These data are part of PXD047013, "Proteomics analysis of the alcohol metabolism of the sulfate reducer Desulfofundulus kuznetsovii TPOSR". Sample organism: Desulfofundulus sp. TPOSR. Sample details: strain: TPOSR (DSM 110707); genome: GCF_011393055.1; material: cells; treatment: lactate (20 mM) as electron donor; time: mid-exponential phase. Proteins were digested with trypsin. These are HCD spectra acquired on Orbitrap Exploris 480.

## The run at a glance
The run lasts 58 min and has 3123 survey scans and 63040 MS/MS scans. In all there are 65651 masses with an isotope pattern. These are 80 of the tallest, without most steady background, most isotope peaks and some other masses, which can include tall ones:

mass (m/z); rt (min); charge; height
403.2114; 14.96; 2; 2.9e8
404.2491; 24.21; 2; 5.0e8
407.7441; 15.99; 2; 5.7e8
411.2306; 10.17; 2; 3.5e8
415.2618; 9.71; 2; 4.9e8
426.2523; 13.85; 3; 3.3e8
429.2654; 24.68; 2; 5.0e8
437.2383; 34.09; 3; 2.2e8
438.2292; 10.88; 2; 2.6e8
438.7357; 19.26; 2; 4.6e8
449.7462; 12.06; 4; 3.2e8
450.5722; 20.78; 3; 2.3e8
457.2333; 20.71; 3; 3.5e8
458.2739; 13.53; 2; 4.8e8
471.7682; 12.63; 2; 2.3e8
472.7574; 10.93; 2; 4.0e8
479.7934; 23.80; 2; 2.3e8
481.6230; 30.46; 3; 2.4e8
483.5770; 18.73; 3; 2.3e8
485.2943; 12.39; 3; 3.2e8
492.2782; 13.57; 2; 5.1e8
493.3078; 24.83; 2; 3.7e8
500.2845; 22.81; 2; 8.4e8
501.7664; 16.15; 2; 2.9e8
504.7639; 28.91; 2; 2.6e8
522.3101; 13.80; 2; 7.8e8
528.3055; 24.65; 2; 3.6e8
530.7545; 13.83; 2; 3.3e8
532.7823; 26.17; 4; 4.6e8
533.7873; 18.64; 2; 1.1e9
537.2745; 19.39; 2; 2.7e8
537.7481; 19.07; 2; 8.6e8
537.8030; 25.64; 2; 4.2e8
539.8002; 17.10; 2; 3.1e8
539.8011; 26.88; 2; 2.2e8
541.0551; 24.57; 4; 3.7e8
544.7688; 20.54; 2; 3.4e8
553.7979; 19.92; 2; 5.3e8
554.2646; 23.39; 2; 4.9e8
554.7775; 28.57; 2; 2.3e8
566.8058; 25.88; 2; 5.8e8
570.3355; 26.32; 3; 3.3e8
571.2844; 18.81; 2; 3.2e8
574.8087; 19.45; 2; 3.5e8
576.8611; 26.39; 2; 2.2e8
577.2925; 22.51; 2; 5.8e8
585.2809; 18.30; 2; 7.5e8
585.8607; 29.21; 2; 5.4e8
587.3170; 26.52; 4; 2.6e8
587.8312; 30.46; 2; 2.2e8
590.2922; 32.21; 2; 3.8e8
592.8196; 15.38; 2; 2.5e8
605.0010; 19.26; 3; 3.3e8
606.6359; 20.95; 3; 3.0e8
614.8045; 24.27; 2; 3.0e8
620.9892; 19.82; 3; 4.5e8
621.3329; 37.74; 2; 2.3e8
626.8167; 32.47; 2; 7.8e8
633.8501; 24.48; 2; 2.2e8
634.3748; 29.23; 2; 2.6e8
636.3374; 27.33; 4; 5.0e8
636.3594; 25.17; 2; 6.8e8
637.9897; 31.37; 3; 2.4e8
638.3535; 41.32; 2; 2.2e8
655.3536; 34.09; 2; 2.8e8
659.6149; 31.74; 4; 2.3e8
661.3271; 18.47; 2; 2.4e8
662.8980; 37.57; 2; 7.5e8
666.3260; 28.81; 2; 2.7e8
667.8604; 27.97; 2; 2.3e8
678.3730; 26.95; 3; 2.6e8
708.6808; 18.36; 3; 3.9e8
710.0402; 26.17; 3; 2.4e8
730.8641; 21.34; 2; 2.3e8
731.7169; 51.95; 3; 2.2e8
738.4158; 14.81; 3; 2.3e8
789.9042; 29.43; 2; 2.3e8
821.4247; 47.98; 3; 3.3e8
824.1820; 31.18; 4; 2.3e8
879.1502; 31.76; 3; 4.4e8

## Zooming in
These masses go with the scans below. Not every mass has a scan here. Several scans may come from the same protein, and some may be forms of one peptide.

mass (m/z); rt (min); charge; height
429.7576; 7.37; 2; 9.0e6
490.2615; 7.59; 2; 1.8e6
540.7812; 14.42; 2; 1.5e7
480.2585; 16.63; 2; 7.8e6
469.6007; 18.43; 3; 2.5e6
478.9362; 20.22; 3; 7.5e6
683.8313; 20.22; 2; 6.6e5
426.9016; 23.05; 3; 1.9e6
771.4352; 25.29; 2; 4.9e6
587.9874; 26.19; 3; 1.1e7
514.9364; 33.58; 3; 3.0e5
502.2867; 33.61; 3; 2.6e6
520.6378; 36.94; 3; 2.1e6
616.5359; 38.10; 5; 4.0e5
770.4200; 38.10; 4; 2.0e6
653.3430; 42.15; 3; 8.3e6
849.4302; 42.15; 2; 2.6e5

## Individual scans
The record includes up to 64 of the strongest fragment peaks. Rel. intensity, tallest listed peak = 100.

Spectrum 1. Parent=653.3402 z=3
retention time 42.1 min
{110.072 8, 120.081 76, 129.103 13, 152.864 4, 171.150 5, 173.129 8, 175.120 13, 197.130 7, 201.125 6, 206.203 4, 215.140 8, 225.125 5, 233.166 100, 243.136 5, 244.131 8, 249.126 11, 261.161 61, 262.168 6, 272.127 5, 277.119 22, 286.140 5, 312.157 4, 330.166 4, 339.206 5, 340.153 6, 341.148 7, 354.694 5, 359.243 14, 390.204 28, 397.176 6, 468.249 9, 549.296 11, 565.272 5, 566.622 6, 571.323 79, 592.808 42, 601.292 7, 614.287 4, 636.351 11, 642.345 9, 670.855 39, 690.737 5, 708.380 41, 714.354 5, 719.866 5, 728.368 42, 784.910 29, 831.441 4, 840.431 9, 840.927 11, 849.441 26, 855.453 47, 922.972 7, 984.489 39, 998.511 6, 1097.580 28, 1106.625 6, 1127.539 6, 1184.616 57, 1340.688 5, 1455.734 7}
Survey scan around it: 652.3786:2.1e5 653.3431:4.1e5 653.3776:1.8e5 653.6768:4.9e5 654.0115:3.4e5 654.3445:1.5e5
Annotated peaks:
175.12 y1
359.24 y3
571.32 y5
708.38 y6
354.69 y6²⁺
855.45 y7
984.49 y8
1097.58 y9
549.30 y9²⁺
1184.62 y10
592.81 y10²⁺
642.35 y11²⁺
1340.69 y12
670.86 y12²⁺
1455.73 y13
728.37 y13²⁺
784.91 y14²⁺
849.44 y15²⁺
566.62 y15³⁺
922.97 y16²⁺
261.16 b2
390.20 b3
719.87 y13-NH3²⁺
840.43 y15-H2O²⁺
840.93 y15-NH3²⁺
233.17 a2
173.13 SL-CO internal
201.13 SL internal
215.14 EL-CO internal
225.13 EL-H2O internal
243.14 EL internal
244.13 GVS internal
249.13 FE-CO internal
272.13 DGV internal
277.12 FE internal
286.14 LDG internal
312.16 SLE-H2O internal
330.17 SLE internal
110.07 Imm-H
120.08 Imm-F
What it could be: {"LFELDGVSLEFHPDALR": "near certain, 99%"}
Protein: ATP-dependent Clp protease ATP-binding subunit ClpX (clpX, A0A1M6IYF7, Desulfofundulus thermosubterraneus)

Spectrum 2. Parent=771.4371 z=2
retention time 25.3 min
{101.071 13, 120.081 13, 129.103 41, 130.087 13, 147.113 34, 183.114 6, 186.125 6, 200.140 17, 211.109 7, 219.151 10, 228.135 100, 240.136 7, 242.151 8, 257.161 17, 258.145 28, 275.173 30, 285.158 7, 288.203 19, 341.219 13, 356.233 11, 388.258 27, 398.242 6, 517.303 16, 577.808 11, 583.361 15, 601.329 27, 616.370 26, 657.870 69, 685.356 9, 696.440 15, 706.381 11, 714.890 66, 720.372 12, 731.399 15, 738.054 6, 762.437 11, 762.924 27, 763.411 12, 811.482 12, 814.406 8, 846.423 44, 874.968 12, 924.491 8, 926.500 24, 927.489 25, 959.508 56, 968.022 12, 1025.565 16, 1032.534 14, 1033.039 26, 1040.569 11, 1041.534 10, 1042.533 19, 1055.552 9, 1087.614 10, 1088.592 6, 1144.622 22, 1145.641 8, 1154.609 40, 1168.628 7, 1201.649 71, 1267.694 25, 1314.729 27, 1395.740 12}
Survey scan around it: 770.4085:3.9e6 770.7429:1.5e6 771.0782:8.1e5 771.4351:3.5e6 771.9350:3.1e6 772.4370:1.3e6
Annotated peaks:
147.11 y1
275.17 y2
388.26 y3
517.30 y4
616.37 y5
731.40 y6
846.42 y7
959.51 y8
1087.61 y9
1144.62 y10
1201.65 y11
601.33 y11²⁺
1314.73 y12
657.87 y12²⁺
714.89 y13²⁺
228.14 b2
341.22 b3
398.24 b4
583.36 b6
696.44 b7
926.50 b9
1025.57 b10
1154.61 b11
577.81 b11²⁺
1267.69 b12
129.10 y1-H2O
130.09 y1-NH3
257.16 y2-H2O
258.15 y2-NH3
706.38 y13-NH3²⁺
211.11 b2-NH3
200.14 a2
762.44 prec-H2O²⁺
762.92 prec-NH3²⁺
186.13 GK internal
242.15 LQ internal
285.16 NLG internal
356.23 LGGK internal
101.07 Imm-Q
What it could be: {"INLGGKIDDVELQK": "near certain, 99%"}
Protein: ATP-dependent Clp protease ATP-binding subunit ClpX (clpX, A0A1M6IYF7, Desulfofundulus thermosubterraneus)

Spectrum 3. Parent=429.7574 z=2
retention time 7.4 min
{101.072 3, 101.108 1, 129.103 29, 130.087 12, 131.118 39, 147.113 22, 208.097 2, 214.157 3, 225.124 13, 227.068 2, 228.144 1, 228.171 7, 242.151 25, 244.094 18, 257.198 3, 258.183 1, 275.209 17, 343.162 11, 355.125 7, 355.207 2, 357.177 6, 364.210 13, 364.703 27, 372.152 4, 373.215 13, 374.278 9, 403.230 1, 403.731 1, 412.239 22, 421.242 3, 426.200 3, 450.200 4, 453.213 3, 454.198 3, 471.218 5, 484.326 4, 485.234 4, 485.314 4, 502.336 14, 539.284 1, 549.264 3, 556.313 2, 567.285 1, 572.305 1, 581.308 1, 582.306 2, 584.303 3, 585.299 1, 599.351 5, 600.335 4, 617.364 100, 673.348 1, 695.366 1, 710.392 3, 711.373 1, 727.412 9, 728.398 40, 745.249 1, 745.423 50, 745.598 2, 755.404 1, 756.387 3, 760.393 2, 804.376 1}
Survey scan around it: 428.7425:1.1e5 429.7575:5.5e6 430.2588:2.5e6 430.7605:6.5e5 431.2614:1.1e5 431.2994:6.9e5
Annotated peaks:
147.11 y1
275.21 y2
374.28 y3
502.34 y4
617.36 y5
745.42 y6
373.22 y6²⁺
242.15 b2
357.18 b3
485.23 b4
584.30 b5
129.10 y1-H2O
130.09 y1-NH3
257.20 y2-H2O
258.18 y2-NH3
484.33 y4-H2O
485.31 y4-NH3
599.35 y5-H2O
600.34 y5-NH3
727.41 y6-H2O
728.40 y6-NH3
364.21 y6-H2O²⁺
364.70 y6-NH3²⁺
225.12 b2-NH3
567.29 b5-NH3
214.16 a2
556.31 a5
421.24 prec-NH3²⁺
228.17 VK internal
244.09 QD internal
343.16 DQV internal
372.15 QDQ internal
471.22 QDQV internal
101.07 Imm-Q
101.11 Imm-K
What it could be: {"LQDQVKK": "near certain, 99%"}
Protein: ATP-dependent Clp protease ATP-binding subunit ClpX (clpX, A0A1M6IYF7, Desulfofundulus thermosubterraneus)

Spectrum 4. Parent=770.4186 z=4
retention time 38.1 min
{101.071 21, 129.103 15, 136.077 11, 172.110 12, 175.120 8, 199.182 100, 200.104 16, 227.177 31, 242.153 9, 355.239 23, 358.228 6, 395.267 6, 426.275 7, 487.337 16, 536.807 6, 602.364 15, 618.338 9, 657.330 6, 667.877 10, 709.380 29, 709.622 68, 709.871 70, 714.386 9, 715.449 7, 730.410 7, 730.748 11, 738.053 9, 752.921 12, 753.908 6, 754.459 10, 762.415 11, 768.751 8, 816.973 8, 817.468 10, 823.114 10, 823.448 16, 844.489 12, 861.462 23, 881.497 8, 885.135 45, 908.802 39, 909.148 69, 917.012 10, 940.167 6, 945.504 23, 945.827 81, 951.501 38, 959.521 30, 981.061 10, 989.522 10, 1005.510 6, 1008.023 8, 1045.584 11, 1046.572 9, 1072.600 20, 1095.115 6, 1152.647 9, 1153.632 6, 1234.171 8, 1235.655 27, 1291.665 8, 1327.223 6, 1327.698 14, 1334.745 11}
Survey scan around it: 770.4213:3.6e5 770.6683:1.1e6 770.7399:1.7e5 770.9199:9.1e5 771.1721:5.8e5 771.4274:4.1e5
Annotated peaks:
175.12 y1
487.34 y4
602.36 y5
715.45 y6
358.23 y6²⁺
844.49 y7
959.52 y8
1072.60 y9
536.81 y9²⁺
1235.66 y10
618.34 y10²⁺
1334.75 y11
667.88 y11²⁺
752.92 y13²⁺
816.97 y14²⁺
881.50 y15²⁺
917.01 y16²⁺
981.06 y17²⁺
1045.58 y18²⁺
1095.12 y19²⁺
730.41 y19³⁺
1152.65 y20²⁺
768.75 y20³⁺
1234.17 y21²⁺
823.11 y21³⁺
1291.67 y22²⁺
861.46 y22³⁺
885.14 y23³⁺
908.80 y24³⁺
951.50 y25³⁺
227.18 b2
355.24 b3
426.28 b4
199.18 a2
172.11 QA-CO internal
200.10 QA internal
242.15 IQ internal
101.07 Imm-Q
136.08 Imm-Y
730.75 y19³⁺ 13C
817.47 y14²⁺ 13C
823.45 y21³⁺ 13C
What it could be: {"LIQAADYDVEKAEKGIVYIDEIDKIAR": "near certain, 99%"}
Protein: ATP-dependent Clp protease ATP-binding subunit ClpX (clpX, A0A1M6IYF7, Desulfofundulus thermosubterraneus)

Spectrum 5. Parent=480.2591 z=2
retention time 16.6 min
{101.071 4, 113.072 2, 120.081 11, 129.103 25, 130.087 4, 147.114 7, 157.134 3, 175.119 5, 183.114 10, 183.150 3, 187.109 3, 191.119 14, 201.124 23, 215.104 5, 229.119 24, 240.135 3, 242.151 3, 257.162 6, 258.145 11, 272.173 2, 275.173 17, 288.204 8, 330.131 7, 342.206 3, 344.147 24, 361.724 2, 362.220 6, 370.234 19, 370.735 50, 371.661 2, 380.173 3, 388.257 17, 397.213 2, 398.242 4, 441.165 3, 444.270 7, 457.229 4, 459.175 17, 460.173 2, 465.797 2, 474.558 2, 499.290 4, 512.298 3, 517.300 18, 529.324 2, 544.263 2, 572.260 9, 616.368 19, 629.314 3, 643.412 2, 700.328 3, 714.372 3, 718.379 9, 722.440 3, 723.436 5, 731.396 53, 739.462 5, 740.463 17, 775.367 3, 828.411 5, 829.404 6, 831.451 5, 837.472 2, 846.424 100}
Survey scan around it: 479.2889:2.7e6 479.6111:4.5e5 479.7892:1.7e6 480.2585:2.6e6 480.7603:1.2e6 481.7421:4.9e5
Compared with scan 2, this peptide measures about 582.36 Da lighter. Shared peaks include that scan's y1, y2, y3, y4, y5, y6 and y7. Shifted by that mass: that scan's b9 to 344.15 (b3 here), b11 to 572.26 (b5 here).
Annotated peaks:
147.11 y1
275.17 y2
388.26 y3
517.30 y4
616.37 y5
731.40 y6
846.42 y7
229.12 b2
344.15 b3
572.26 b5
129.10 y1-H2O
130.09 y1-NH3
257.16 y2-H2O
258.15 y2-NH3
499.29 y4-H2O
714.37 y6-NH3
828.41 y7-H2O
829.40 y7-NH3
201.12 a2
544.26 a5
187.11 DV-CO internal
215.10 DV internal
242.15 LQ internal
330.13 DDV internal
342.21 VEL internal
457.23 DVEL internal
459.18 DDVE internal
101.07 Imm-Q
What it could be: {"IDDVELQK": "near certain, 99%"}
Protein: ATP-dependent Clp protease ATP-binding subunit ClpX (clpX, A0A1M6IYF7, Desulfofundulus thermosubterraneus)

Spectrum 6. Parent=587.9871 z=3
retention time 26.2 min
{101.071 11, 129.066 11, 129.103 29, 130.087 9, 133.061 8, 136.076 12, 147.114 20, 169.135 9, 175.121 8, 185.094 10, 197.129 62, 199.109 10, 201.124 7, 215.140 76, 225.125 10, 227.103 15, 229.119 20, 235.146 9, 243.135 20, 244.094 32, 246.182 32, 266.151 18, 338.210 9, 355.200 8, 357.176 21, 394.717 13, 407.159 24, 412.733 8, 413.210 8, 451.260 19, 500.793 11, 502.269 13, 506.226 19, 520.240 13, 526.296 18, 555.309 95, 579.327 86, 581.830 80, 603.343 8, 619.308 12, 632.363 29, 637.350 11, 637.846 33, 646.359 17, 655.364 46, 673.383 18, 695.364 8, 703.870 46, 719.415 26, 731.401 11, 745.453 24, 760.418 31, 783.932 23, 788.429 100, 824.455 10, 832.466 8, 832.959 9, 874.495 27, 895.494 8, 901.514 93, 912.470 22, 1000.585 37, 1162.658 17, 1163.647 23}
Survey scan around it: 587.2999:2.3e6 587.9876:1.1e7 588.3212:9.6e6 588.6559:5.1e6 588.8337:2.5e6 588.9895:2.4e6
Annotated peaks:
147.11 y1
603.34 y5
731.40 y6
788.43 y7
394.72 y7²⁺
901.51 y8
451.26 y8²⁺
1000.59 y9
500.79 y9²⁺
1163.65 y10
646.36 y11²⁺
703.87 y12²⁺
760.42 y13²⁺
243.14 b2
129.10 y1-H2O
130.09 y1-NH3
637.35 y11-H2O²⁺
637.85 y11-NH3²⁺
695.36 y12-NH3²⁺
225.13 b2-H2O
338.21 b3-H2O
215.14 a2
357.18 LDQ internal
407.16 DQY internal
506.23 DQYV internal
520.24 LDQY internal
101.07 Imm-Q
136.08 Imm-Y
What it could be: {"EILDQYVIGQEQAKK": "near certain, 99%"}
Protein: ATP-dependent Clp protease ATP-binding subunit ClpX (clpX, A0A1M6IYF7, Desulfofundulus thermosubterraneus)

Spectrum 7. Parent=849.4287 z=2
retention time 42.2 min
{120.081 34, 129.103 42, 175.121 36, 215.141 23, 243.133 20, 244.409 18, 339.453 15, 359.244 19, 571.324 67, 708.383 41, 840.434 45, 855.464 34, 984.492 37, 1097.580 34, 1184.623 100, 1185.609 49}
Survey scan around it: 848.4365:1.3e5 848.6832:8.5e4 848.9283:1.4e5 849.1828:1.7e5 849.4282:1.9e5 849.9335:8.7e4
Relative to scan 1, this peptide measures about 260.16 Da lighter. The two peak together, so the shorter may have broken off the longer in the ion source. Shared peaks include that scan's y1, y3, y5, y6, y7, y8, y9 and y10.
Annotated peaks:
175.12 y1
359.24 y3
571.32 y5
708.38 y6
855.46 y7
984.49 y8
1097.58 y9
1184.62 y10
243.13 b2
215.14 a2
840.43 prec-H2O²⁺
120.08 Imm-F
What it could be: {"ELDGVSLEFHPDALR": "near certain, 99%"}
Protein: ATP-dependent Clp protease ATP-binding subunit ClpX (clpX, A0A1M6IYF7, Desulfofundulus thermosubterraneus)

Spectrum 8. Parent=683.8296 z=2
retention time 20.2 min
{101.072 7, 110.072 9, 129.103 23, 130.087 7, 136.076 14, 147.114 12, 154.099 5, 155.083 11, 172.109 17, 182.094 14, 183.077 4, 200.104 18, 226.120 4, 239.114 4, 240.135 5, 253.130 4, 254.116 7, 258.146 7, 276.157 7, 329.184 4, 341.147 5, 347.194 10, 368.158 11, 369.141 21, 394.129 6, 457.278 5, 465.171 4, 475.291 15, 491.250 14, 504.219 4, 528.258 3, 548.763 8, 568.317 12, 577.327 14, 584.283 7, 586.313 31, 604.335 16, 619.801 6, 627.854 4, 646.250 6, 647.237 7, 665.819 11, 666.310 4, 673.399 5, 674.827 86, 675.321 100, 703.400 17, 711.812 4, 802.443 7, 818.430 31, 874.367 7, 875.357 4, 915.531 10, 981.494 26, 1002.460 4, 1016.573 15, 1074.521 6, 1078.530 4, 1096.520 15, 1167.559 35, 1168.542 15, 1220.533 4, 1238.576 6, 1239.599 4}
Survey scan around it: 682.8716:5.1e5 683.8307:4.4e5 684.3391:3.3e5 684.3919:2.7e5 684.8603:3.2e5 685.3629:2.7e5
Annotated peaks:
147.11 y1
276.16 y2
347.19 y3
475.29 y4
604.34 y5
703.40 y6
818.43 y7
981.49 y8
491.25 y8²⁺
1096.52 y9
548.76 y9²⁺
1167.56 y10
584.28 y10²⁺
619.80 y11²⁺
200.10 b2
129.10 y1-H2O
130.09 y1-NH3
258.15 y2-H2O
329.18 y3-H2O
457.28 y4-H2O
182.09 b2-H2O
183.08 b2-NH3
253.13 b3-H2O
254.12 b3-NH3
368.16 b4-H2O
369.14 b4-NH3
646.25 b6-H2O
647.24 b6-NH3
874.37 b8-H2O
1002.46 b9-H2O
101.07 a1
172.11 a2
674.83 prec-H2O²⁺
675.32 prec-NH3²⁺
394.13 DYD internal
136.08 Imm-Y
What it could be: {"QAADYDVEKAEK": "near certain, 99%"}
Protein: ATP-dependent Clp protease ATP-binding subunit ClpX (clpX, A0A1M6IYF7, Desulfofundulus thermosubterraneus)

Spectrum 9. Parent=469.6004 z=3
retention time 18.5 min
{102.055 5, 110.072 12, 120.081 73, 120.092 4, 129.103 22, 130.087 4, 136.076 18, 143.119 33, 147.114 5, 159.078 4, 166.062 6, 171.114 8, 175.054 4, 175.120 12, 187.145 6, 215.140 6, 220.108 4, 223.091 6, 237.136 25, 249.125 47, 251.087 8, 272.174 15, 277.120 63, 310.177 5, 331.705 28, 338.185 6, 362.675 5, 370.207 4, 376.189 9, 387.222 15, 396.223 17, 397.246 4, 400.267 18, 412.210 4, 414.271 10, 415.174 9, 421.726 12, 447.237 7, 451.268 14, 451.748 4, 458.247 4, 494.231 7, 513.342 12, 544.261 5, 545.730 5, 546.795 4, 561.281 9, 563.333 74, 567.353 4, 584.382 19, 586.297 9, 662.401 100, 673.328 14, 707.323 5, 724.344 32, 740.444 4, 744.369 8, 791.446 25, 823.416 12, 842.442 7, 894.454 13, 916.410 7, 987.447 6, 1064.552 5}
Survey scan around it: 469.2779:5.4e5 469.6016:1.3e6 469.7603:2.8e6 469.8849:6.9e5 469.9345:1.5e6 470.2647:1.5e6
Annotated peaks:
147.11 y1
310.18 y2
447.24 y3
561.28 y4
724.34 y5
362.68 y5²⁺
823.42 y6
412.21 y6²⁺
894.45 y7
1064.55 y9
414.27 b4
513.34 b5
584.38 b6
129.10 y1-H2O
130.09 y1-NH3
544.26 y4-NH3
707.32 y5-NH3
397.25 b4-NH3
567.35 b6-NH3
110.07 Imm-H
136.08 Imm-Y
What it could be: {"KTLAVAVYNHYK": "near certain, 99%"}
Protein: ATP-dependent Clp protease ATP-binding subunit ClpX (clpX, A0A1M6IYF7, Desulfofundulus thermosubterraneus)

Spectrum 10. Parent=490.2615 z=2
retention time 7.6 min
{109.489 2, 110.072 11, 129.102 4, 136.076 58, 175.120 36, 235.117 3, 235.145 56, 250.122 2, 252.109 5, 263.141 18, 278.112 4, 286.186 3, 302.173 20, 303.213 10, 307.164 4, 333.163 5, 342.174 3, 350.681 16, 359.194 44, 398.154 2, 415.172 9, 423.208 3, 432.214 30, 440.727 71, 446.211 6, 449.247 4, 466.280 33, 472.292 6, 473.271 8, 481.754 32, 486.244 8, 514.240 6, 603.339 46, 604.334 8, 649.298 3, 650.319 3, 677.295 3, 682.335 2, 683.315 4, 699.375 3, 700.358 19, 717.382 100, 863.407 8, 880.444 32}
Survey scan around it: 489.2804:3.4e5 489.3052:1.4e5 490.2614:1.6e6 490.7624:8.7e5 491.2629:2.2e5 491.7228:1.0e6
Annotated peaks:
175.12 y1
303.21 y2
466.28 y3
603.34 y4
302.17 y4²⁺
717.38 y5
359.19 y5²⁺
880.44 y6
440.73 y6²⁺
263.14 b2
514.24 b4
286.19 y2-NH3
700.36 y5-NH3
350.68 y5-NH3²⁺
432.21 y6-NH3²⁺
235.15 a2
252.11 NH internal
415.17 YNH internal
110.07 Imm-H
136.08 Imm-Y
What it could be: {"VYNHYKR": "near certain, 99%"}
Protein: ATP-dependent Clp protease ATP-binding subunit ClpX (clpX, A0A1M6IYF7, Desulfofundulus thermosubterraneus)

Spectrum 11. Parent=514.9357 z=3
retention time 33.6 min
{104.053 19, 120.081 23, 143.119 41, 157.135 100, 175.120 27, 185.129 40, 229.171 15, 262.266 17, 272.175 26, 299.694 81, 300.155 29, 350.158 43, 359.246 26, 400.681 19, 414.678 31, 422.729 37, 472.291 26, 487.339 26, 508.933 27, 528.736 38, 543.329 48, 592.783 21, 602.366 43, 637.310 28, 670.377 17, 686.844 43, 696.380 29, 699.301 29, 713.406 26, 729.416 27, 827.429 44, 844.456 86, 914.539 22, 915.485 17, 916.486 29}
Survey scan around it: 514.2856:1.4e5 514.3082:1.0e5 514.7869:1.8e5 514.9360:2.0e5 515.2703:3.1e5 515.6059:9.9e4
Against scan 4, this peptide measures about 1535.86 Da lighter. Recurring here: that scan's y1, y4 and y5.
Annotated peaks:
175.12 y1
359.25 y3
487.34 y4
602.37 y5
637.31 y10²⁺
686.84 y11²⁺
699.30 b6
592.78 b10²⁺
143.12 a2
508.93 prec-H2O³⁺
What it could be: {"GIVYIDEIDKIAR plus a calcium ion in place of two protons (+37.947 Da), site not determined": "very likely, 90%"}
Protein: ATP-dependent Clp protease ATP-binding subunit ClpX (clpX, A0A1M6IYF7, Desulfofundulus thermosubterraneus)

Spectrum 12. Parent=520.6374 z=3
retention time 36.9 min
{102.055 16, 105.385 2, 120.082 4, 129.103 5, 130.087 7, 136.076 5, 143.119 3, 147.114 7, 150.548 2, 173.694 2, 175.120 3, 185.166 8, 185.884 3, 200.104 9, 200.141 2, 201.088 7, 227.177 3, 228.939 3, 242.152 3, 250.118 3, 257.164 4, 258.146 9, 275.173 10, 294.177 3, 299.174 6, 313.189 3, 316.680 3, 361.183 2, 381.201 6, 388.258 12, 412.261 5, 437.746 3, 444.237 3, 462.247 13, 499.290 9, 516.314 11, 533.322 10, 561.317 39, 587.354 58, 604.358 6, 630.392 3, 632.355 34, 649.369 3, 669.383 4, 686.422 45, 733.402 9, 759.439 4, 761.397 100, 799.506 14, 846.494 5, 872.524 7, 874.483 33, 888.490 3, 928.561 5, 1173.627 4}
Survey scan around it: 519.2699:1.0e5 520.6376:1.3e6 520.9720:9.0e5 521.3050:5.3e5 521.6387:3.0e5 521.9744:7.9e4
Annotated peaks:
147.11 y1
275.17 y2
388.26 y3
516.31 y4
587.35 y5
294.18 y5²⁺
686.42 y6
799.51 y7
928.56 y8
462.25 b4
561.32 b5
632.36 b6
316.68 b6²⁺
761.40 b7
381.20 b7²⁺
874.48 b8
437.75 b8²⁺
129.10 y1-H2O
130.09 y1-NH3
257.16 y2-H2O
258.15 y2-NH3
499.29 y4-NH3
444.24 b4-H2O
533.32 a5
604.36 a6
733.40 a7
200.10 AQ internal
201.09 AE internal
242.15 QI internal
299.17 VAQ internal
313.19 AQI internal
102.06 Imm-E
120.08 Imm-F
What it could be: {"RFASVAELVAQIQK": "near certain, 99%"}
Protein: Riboflavin biosynthesis protein (SAMN02745219_00311, A0A1M6B508, Desulfofundulus thermosubterraneus)

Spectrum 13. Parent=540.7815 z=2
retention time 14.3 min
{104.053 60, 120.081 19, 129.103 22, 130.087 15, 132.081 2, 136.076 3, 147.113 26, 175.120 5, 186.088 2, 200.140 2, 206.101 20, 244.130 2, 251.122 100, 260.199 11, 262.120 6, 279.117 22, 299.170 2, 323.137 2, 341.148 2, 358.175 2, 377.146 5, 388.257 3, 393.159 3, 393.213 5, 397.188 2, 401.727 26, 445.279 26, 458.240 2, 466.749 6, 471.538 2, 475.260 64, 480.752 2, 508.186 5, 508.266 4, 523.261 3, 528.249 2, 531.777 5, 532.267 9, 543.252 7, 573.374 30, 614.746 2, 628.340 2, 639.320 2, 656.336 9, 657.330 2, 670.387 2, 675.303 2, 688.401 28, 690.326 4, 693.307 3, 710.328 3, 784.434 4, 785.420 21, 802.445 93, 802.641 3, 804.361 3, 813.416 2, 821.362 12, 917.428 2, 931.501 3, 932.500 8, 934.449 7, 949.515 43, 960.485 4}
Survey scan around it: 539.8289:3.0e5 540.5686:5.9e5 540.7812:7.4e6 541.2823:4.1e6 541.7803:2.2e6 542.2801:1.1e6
Annotated peaks:
147.11 y1
260.20 y2
388.26 y3
445.28 y4
573.37 y5
688.40 y6
802.45 y7
401.73 y7²⁺
949.52 y8
475.26 y8²⁺
279.12 b2
393.16 b3
508.19 b4
693.31 b6
821.36 b7
934.45 b8
129.10 y1-H2O
130.09 y1-NH3
670.39 y6-H2O
784.43 y7-H2O
785.42 y7-NH3
393.21 y7-NH3²⁺
931.50 y8-H2O
466.75 y8-NH3²⁺
917.43 b8-NH3
251.12 a2
531.78 prec-H2O²⁺
532.27 prec-NH3²⁺
186.09 GQ internal
244.13 DK internal
262.12 FN internal
299.17 GQL internal
358.18 NDK internal
377.15 FND internal
104.05 Imm-M
120.08 Imm-F
What it could be: {"MFNDKGQLK": "near certain, 99%"}
Protein: ATP-dependent Clp protease ATP-binding subunit ClpX (clpX, A0A1M6IYF7, Desulfofundulus thermosubterraneus)

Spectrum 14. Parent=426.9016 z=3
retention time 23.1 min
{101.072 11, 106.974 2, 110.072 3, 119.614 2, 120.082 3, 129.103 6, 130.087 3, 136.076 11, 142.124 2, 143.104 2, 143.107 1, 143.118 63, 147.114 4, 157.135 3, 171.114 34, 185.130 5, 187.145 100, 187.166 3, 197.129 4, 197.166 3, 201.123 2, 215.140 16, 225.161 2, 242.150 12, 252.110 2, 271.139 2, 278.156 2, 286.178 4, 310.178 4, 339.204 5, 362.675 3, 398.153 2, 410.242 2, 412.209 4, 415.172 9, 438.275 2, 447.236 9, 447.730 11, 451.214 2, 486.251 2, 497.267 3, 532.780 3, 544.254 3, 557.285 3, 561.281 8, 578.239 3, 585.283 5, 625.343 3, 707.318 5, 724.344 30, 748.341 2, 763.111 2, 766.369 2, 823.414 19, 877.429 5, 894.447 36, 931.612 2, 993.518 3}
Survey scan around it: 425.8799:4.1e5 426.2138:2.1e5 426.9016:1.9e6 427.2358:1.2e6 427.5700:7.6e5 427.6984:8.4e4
Compared with scan 9, this peptide measures about 128.10 Da lighter. The peaks in common include that scan's y2, y3, y4, y5, y5²⁺, y6, y6²⁺ and y7. Moved by the same mass: that scan's b4 to 286.18 (b3 here).
Annotated peaks:
147.11 y1
310.18 y2
447.24 y3
561.28 y4
724.34 y5
362.68 y5²⁺
823.41 y6
412.21 y6²⁺
894.45 y7
447.73 y7²⁺
993.52 y8
497.27 y8²⁺
532.78 y9²⁺
215.14 b2
286.18 b3
129.10 y1-H2O
130.09 y1-NH3
544.25 y4-NH3
707.32 y5-NH3
877.43 y7-NH3
197.13 b2-H2O
438.28 b5-H2O
187.15 a2
143.12 AV-CO internal
157.14 LA-CO internal
171.11 AV internal
185.13 LA internal
242.15 AVA internal
252.11 NH internal
415.17 YNH internal
578.24 YNHY internal
110.07 Imm-H
136.08 Imm-Y
What it could be: {"TLAVAVYNHYK": "near certain, 99%"}
Protein: ATP-dependent Clp protease ATP-binding subunit ClpX (clpX, A0A1M6IYF7, Desulfofundulus thermosubterraneus)

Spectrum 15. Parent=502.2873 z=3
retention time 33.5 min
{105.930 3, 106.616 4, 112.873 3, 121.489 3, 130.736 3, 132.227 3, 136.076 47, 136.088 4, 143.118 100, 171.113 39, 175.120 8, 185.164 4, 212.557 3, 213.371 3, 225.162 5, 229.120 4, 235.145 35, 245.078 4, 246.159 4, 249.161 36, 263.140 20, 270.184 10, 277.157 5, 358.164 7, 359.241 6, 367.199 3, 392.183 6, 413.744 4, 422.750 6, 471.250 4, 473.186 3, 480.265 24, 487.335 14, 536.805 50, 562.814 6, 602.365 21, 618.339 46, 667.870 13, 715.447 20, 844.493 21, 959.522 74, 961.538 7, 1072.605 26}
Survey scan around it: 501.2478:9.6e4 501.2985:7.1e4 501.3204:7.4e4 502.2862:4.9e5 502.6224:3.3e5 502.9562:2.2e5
Compared with scan 11, the neutral mass is about 37.95 Da lighter. Shared peaks include scan 11's y1, y3, y4 and y5. Moved by the same mass, divided by the ion's charge: that scan's y10²⁺ to 618.34, y11²⁺ to 667.87.
Annotated peaks:
175.12 y1
246.16 y2
359.24 y3
487.34 y4
602.37 y5
715.45 y6
844.49 y7
422.75 y7²⁺
959.52 y8
480.27 y8²⁺
1072.61 y9
536.81 y9²⁺
618.34 y10²⁺
667.87 y11²⁺
171.11 b2
270.18 b3
413.74 y7-H2O²⁺
143.12 a2
229.12 ID internal
235.15 VY-CO internal
245.08 DE internal
249.16 YI-CO internal
263.14 VY internal
277.16 YI internal
358.16 IDE internal
392.18 YID internal
471.25 IDEI internal
473.19 DEID internal
136.08 Imm-Y
What it could be: {"GIVYIDEIDKIAR": "near certain, 99%"}
Protein: ATP-dependent Clp protease ATP-binding subunit ClpX (clpX, A0A1M6IYF7, Desulfofundulus thermosubterraneus)

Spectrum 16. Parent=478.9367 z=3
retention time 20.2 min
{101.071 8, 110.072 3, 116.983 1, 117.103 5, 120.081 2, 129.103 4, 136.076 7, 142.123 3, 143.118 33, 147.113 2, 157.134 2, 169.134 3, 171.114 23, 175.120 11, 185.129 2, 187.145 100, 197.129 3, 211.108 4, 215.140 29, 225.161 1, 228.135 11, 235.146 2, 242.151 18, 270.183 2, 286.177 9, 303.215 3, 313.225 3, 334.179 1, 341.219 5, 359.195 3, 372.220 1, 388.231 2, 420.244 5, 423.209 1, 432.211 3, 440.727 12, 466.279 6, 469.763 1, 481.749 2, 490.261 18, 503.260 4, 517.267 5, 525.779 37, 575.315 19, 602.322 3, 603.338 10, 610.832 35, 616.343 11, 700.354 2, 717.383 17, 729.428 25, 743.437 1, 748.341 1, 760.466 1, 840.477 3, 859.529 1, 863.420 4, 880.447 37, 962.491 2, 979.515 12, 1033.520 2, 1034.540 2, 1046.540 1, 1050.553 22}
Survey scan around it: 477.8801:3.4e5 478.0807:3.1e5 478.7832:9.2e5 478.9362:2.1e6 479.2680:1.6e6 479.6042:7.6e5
Relative to scan 14, the neutral mass is about 156.11 Da heavier. Shared peaks include that scan's b2 and b3. Moved by the same mass: that scan's y1 to 303.22 (y2 here), y2 to 466.28 (y3 here), y3 to 603.34 (y4 here), y4 to 717.38 (y5 here), y5 to 880.45 (y6 here).
Annotated peaks:
175.12 y1
303.22 y2
466.28 y3
603.34 y4
717.38 y5
359.20 y5²⁺
880.45 y6
440.73 y6²⁺
979.52 y7
490.26 y7²⁺
1050.55 y8
525.78 y8²⁺
575.32 y9²⁺
610.83 y10²⁺
215.14 b2
286.18 b3
700.35 y5-NH3
863.42 y6-NH3
432.21 y6-NH3²⁺
962.49 y7-NH3
481.75 y7-NH3²⁺
1033.52 y8-NH3
517.27 y8-NH3²⁺
602.32 y10-NH3²⁺
197.13 b2-H2O
187.15 a2
143.12 AV-CO internal
157.13 LA-CO internal
171.11 AV internal
185.13 LA internal
242.15 AVA internal
270.18 VAV internal
334.18 AVY internal
341.22 AVAV internal
110.07 Imm-H
136.08 Imm-Y
What it could be: {"TLAVAVYNHYKR": "near certain, 99%"}
Protein: ATP-dependent Clp protease ATP-binding subunit ClpX (clpX, A0A1M6IYF7, Desulfofundulus thermosubterraneus)

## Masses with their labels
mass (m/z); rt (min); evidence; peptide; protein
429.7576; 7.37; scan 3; LQDQVKK; clpX
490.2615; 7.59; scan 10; VYNHYKR; clpX
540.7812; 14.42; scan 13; MFNDKGQLK; clpX
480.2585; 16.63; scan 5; IDDVELQK; clpX
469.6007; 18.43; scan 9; KTLAVAVYNHYK; clpX
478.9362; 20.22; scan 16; TLAVAVYNHYKR; clpX
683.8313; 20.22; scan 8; QAADYDVEKAEK; clpX
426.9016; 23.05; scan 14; TLAVAVYNHYK; clpX
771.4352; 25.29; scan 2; INLGGKIDDVELQK; clpX
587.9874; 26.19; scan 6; EILDQYVIGQEQAKK; clpX
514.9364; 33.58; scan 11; GIVYIDEIDKIAR + a calcium ion in place of two protons (+37.947 Da) (site open); clpX
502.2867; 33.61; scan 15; GIVYIDEIDKIAR; clpX
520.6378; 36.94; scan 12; RFASVAELVAQIQK; Riboflavin biosynthesis protein (A0A1M6B508)
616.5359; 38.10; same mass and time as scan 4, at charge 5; LIQAADYDVEKAEKGIVYIDEIDKIAR; clpX
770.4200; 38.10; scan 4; LIQAADYDVEKAEKGIVYIDEIDKIAR; clpX
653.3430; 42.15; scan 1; LFELDGVSLEFHPDALR; clpX
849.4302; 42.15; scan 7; ELDGVSLEFHPDALR; clpX

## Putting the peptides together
- Scans 1, 2, 3, 4, 5, 6, 7, 8, 9, 10, 11, 13, 14, 15 and 16: 14 peptides of ATP-dependent Clp protease ATP-binding subunit ClpX (clpX, A0A1M6IYF7, Desulfofundulus thermosubterraneus). These scans cover residues 1-9, 16-22, 66-106, 159-185 and 332-348 of its 416 residues.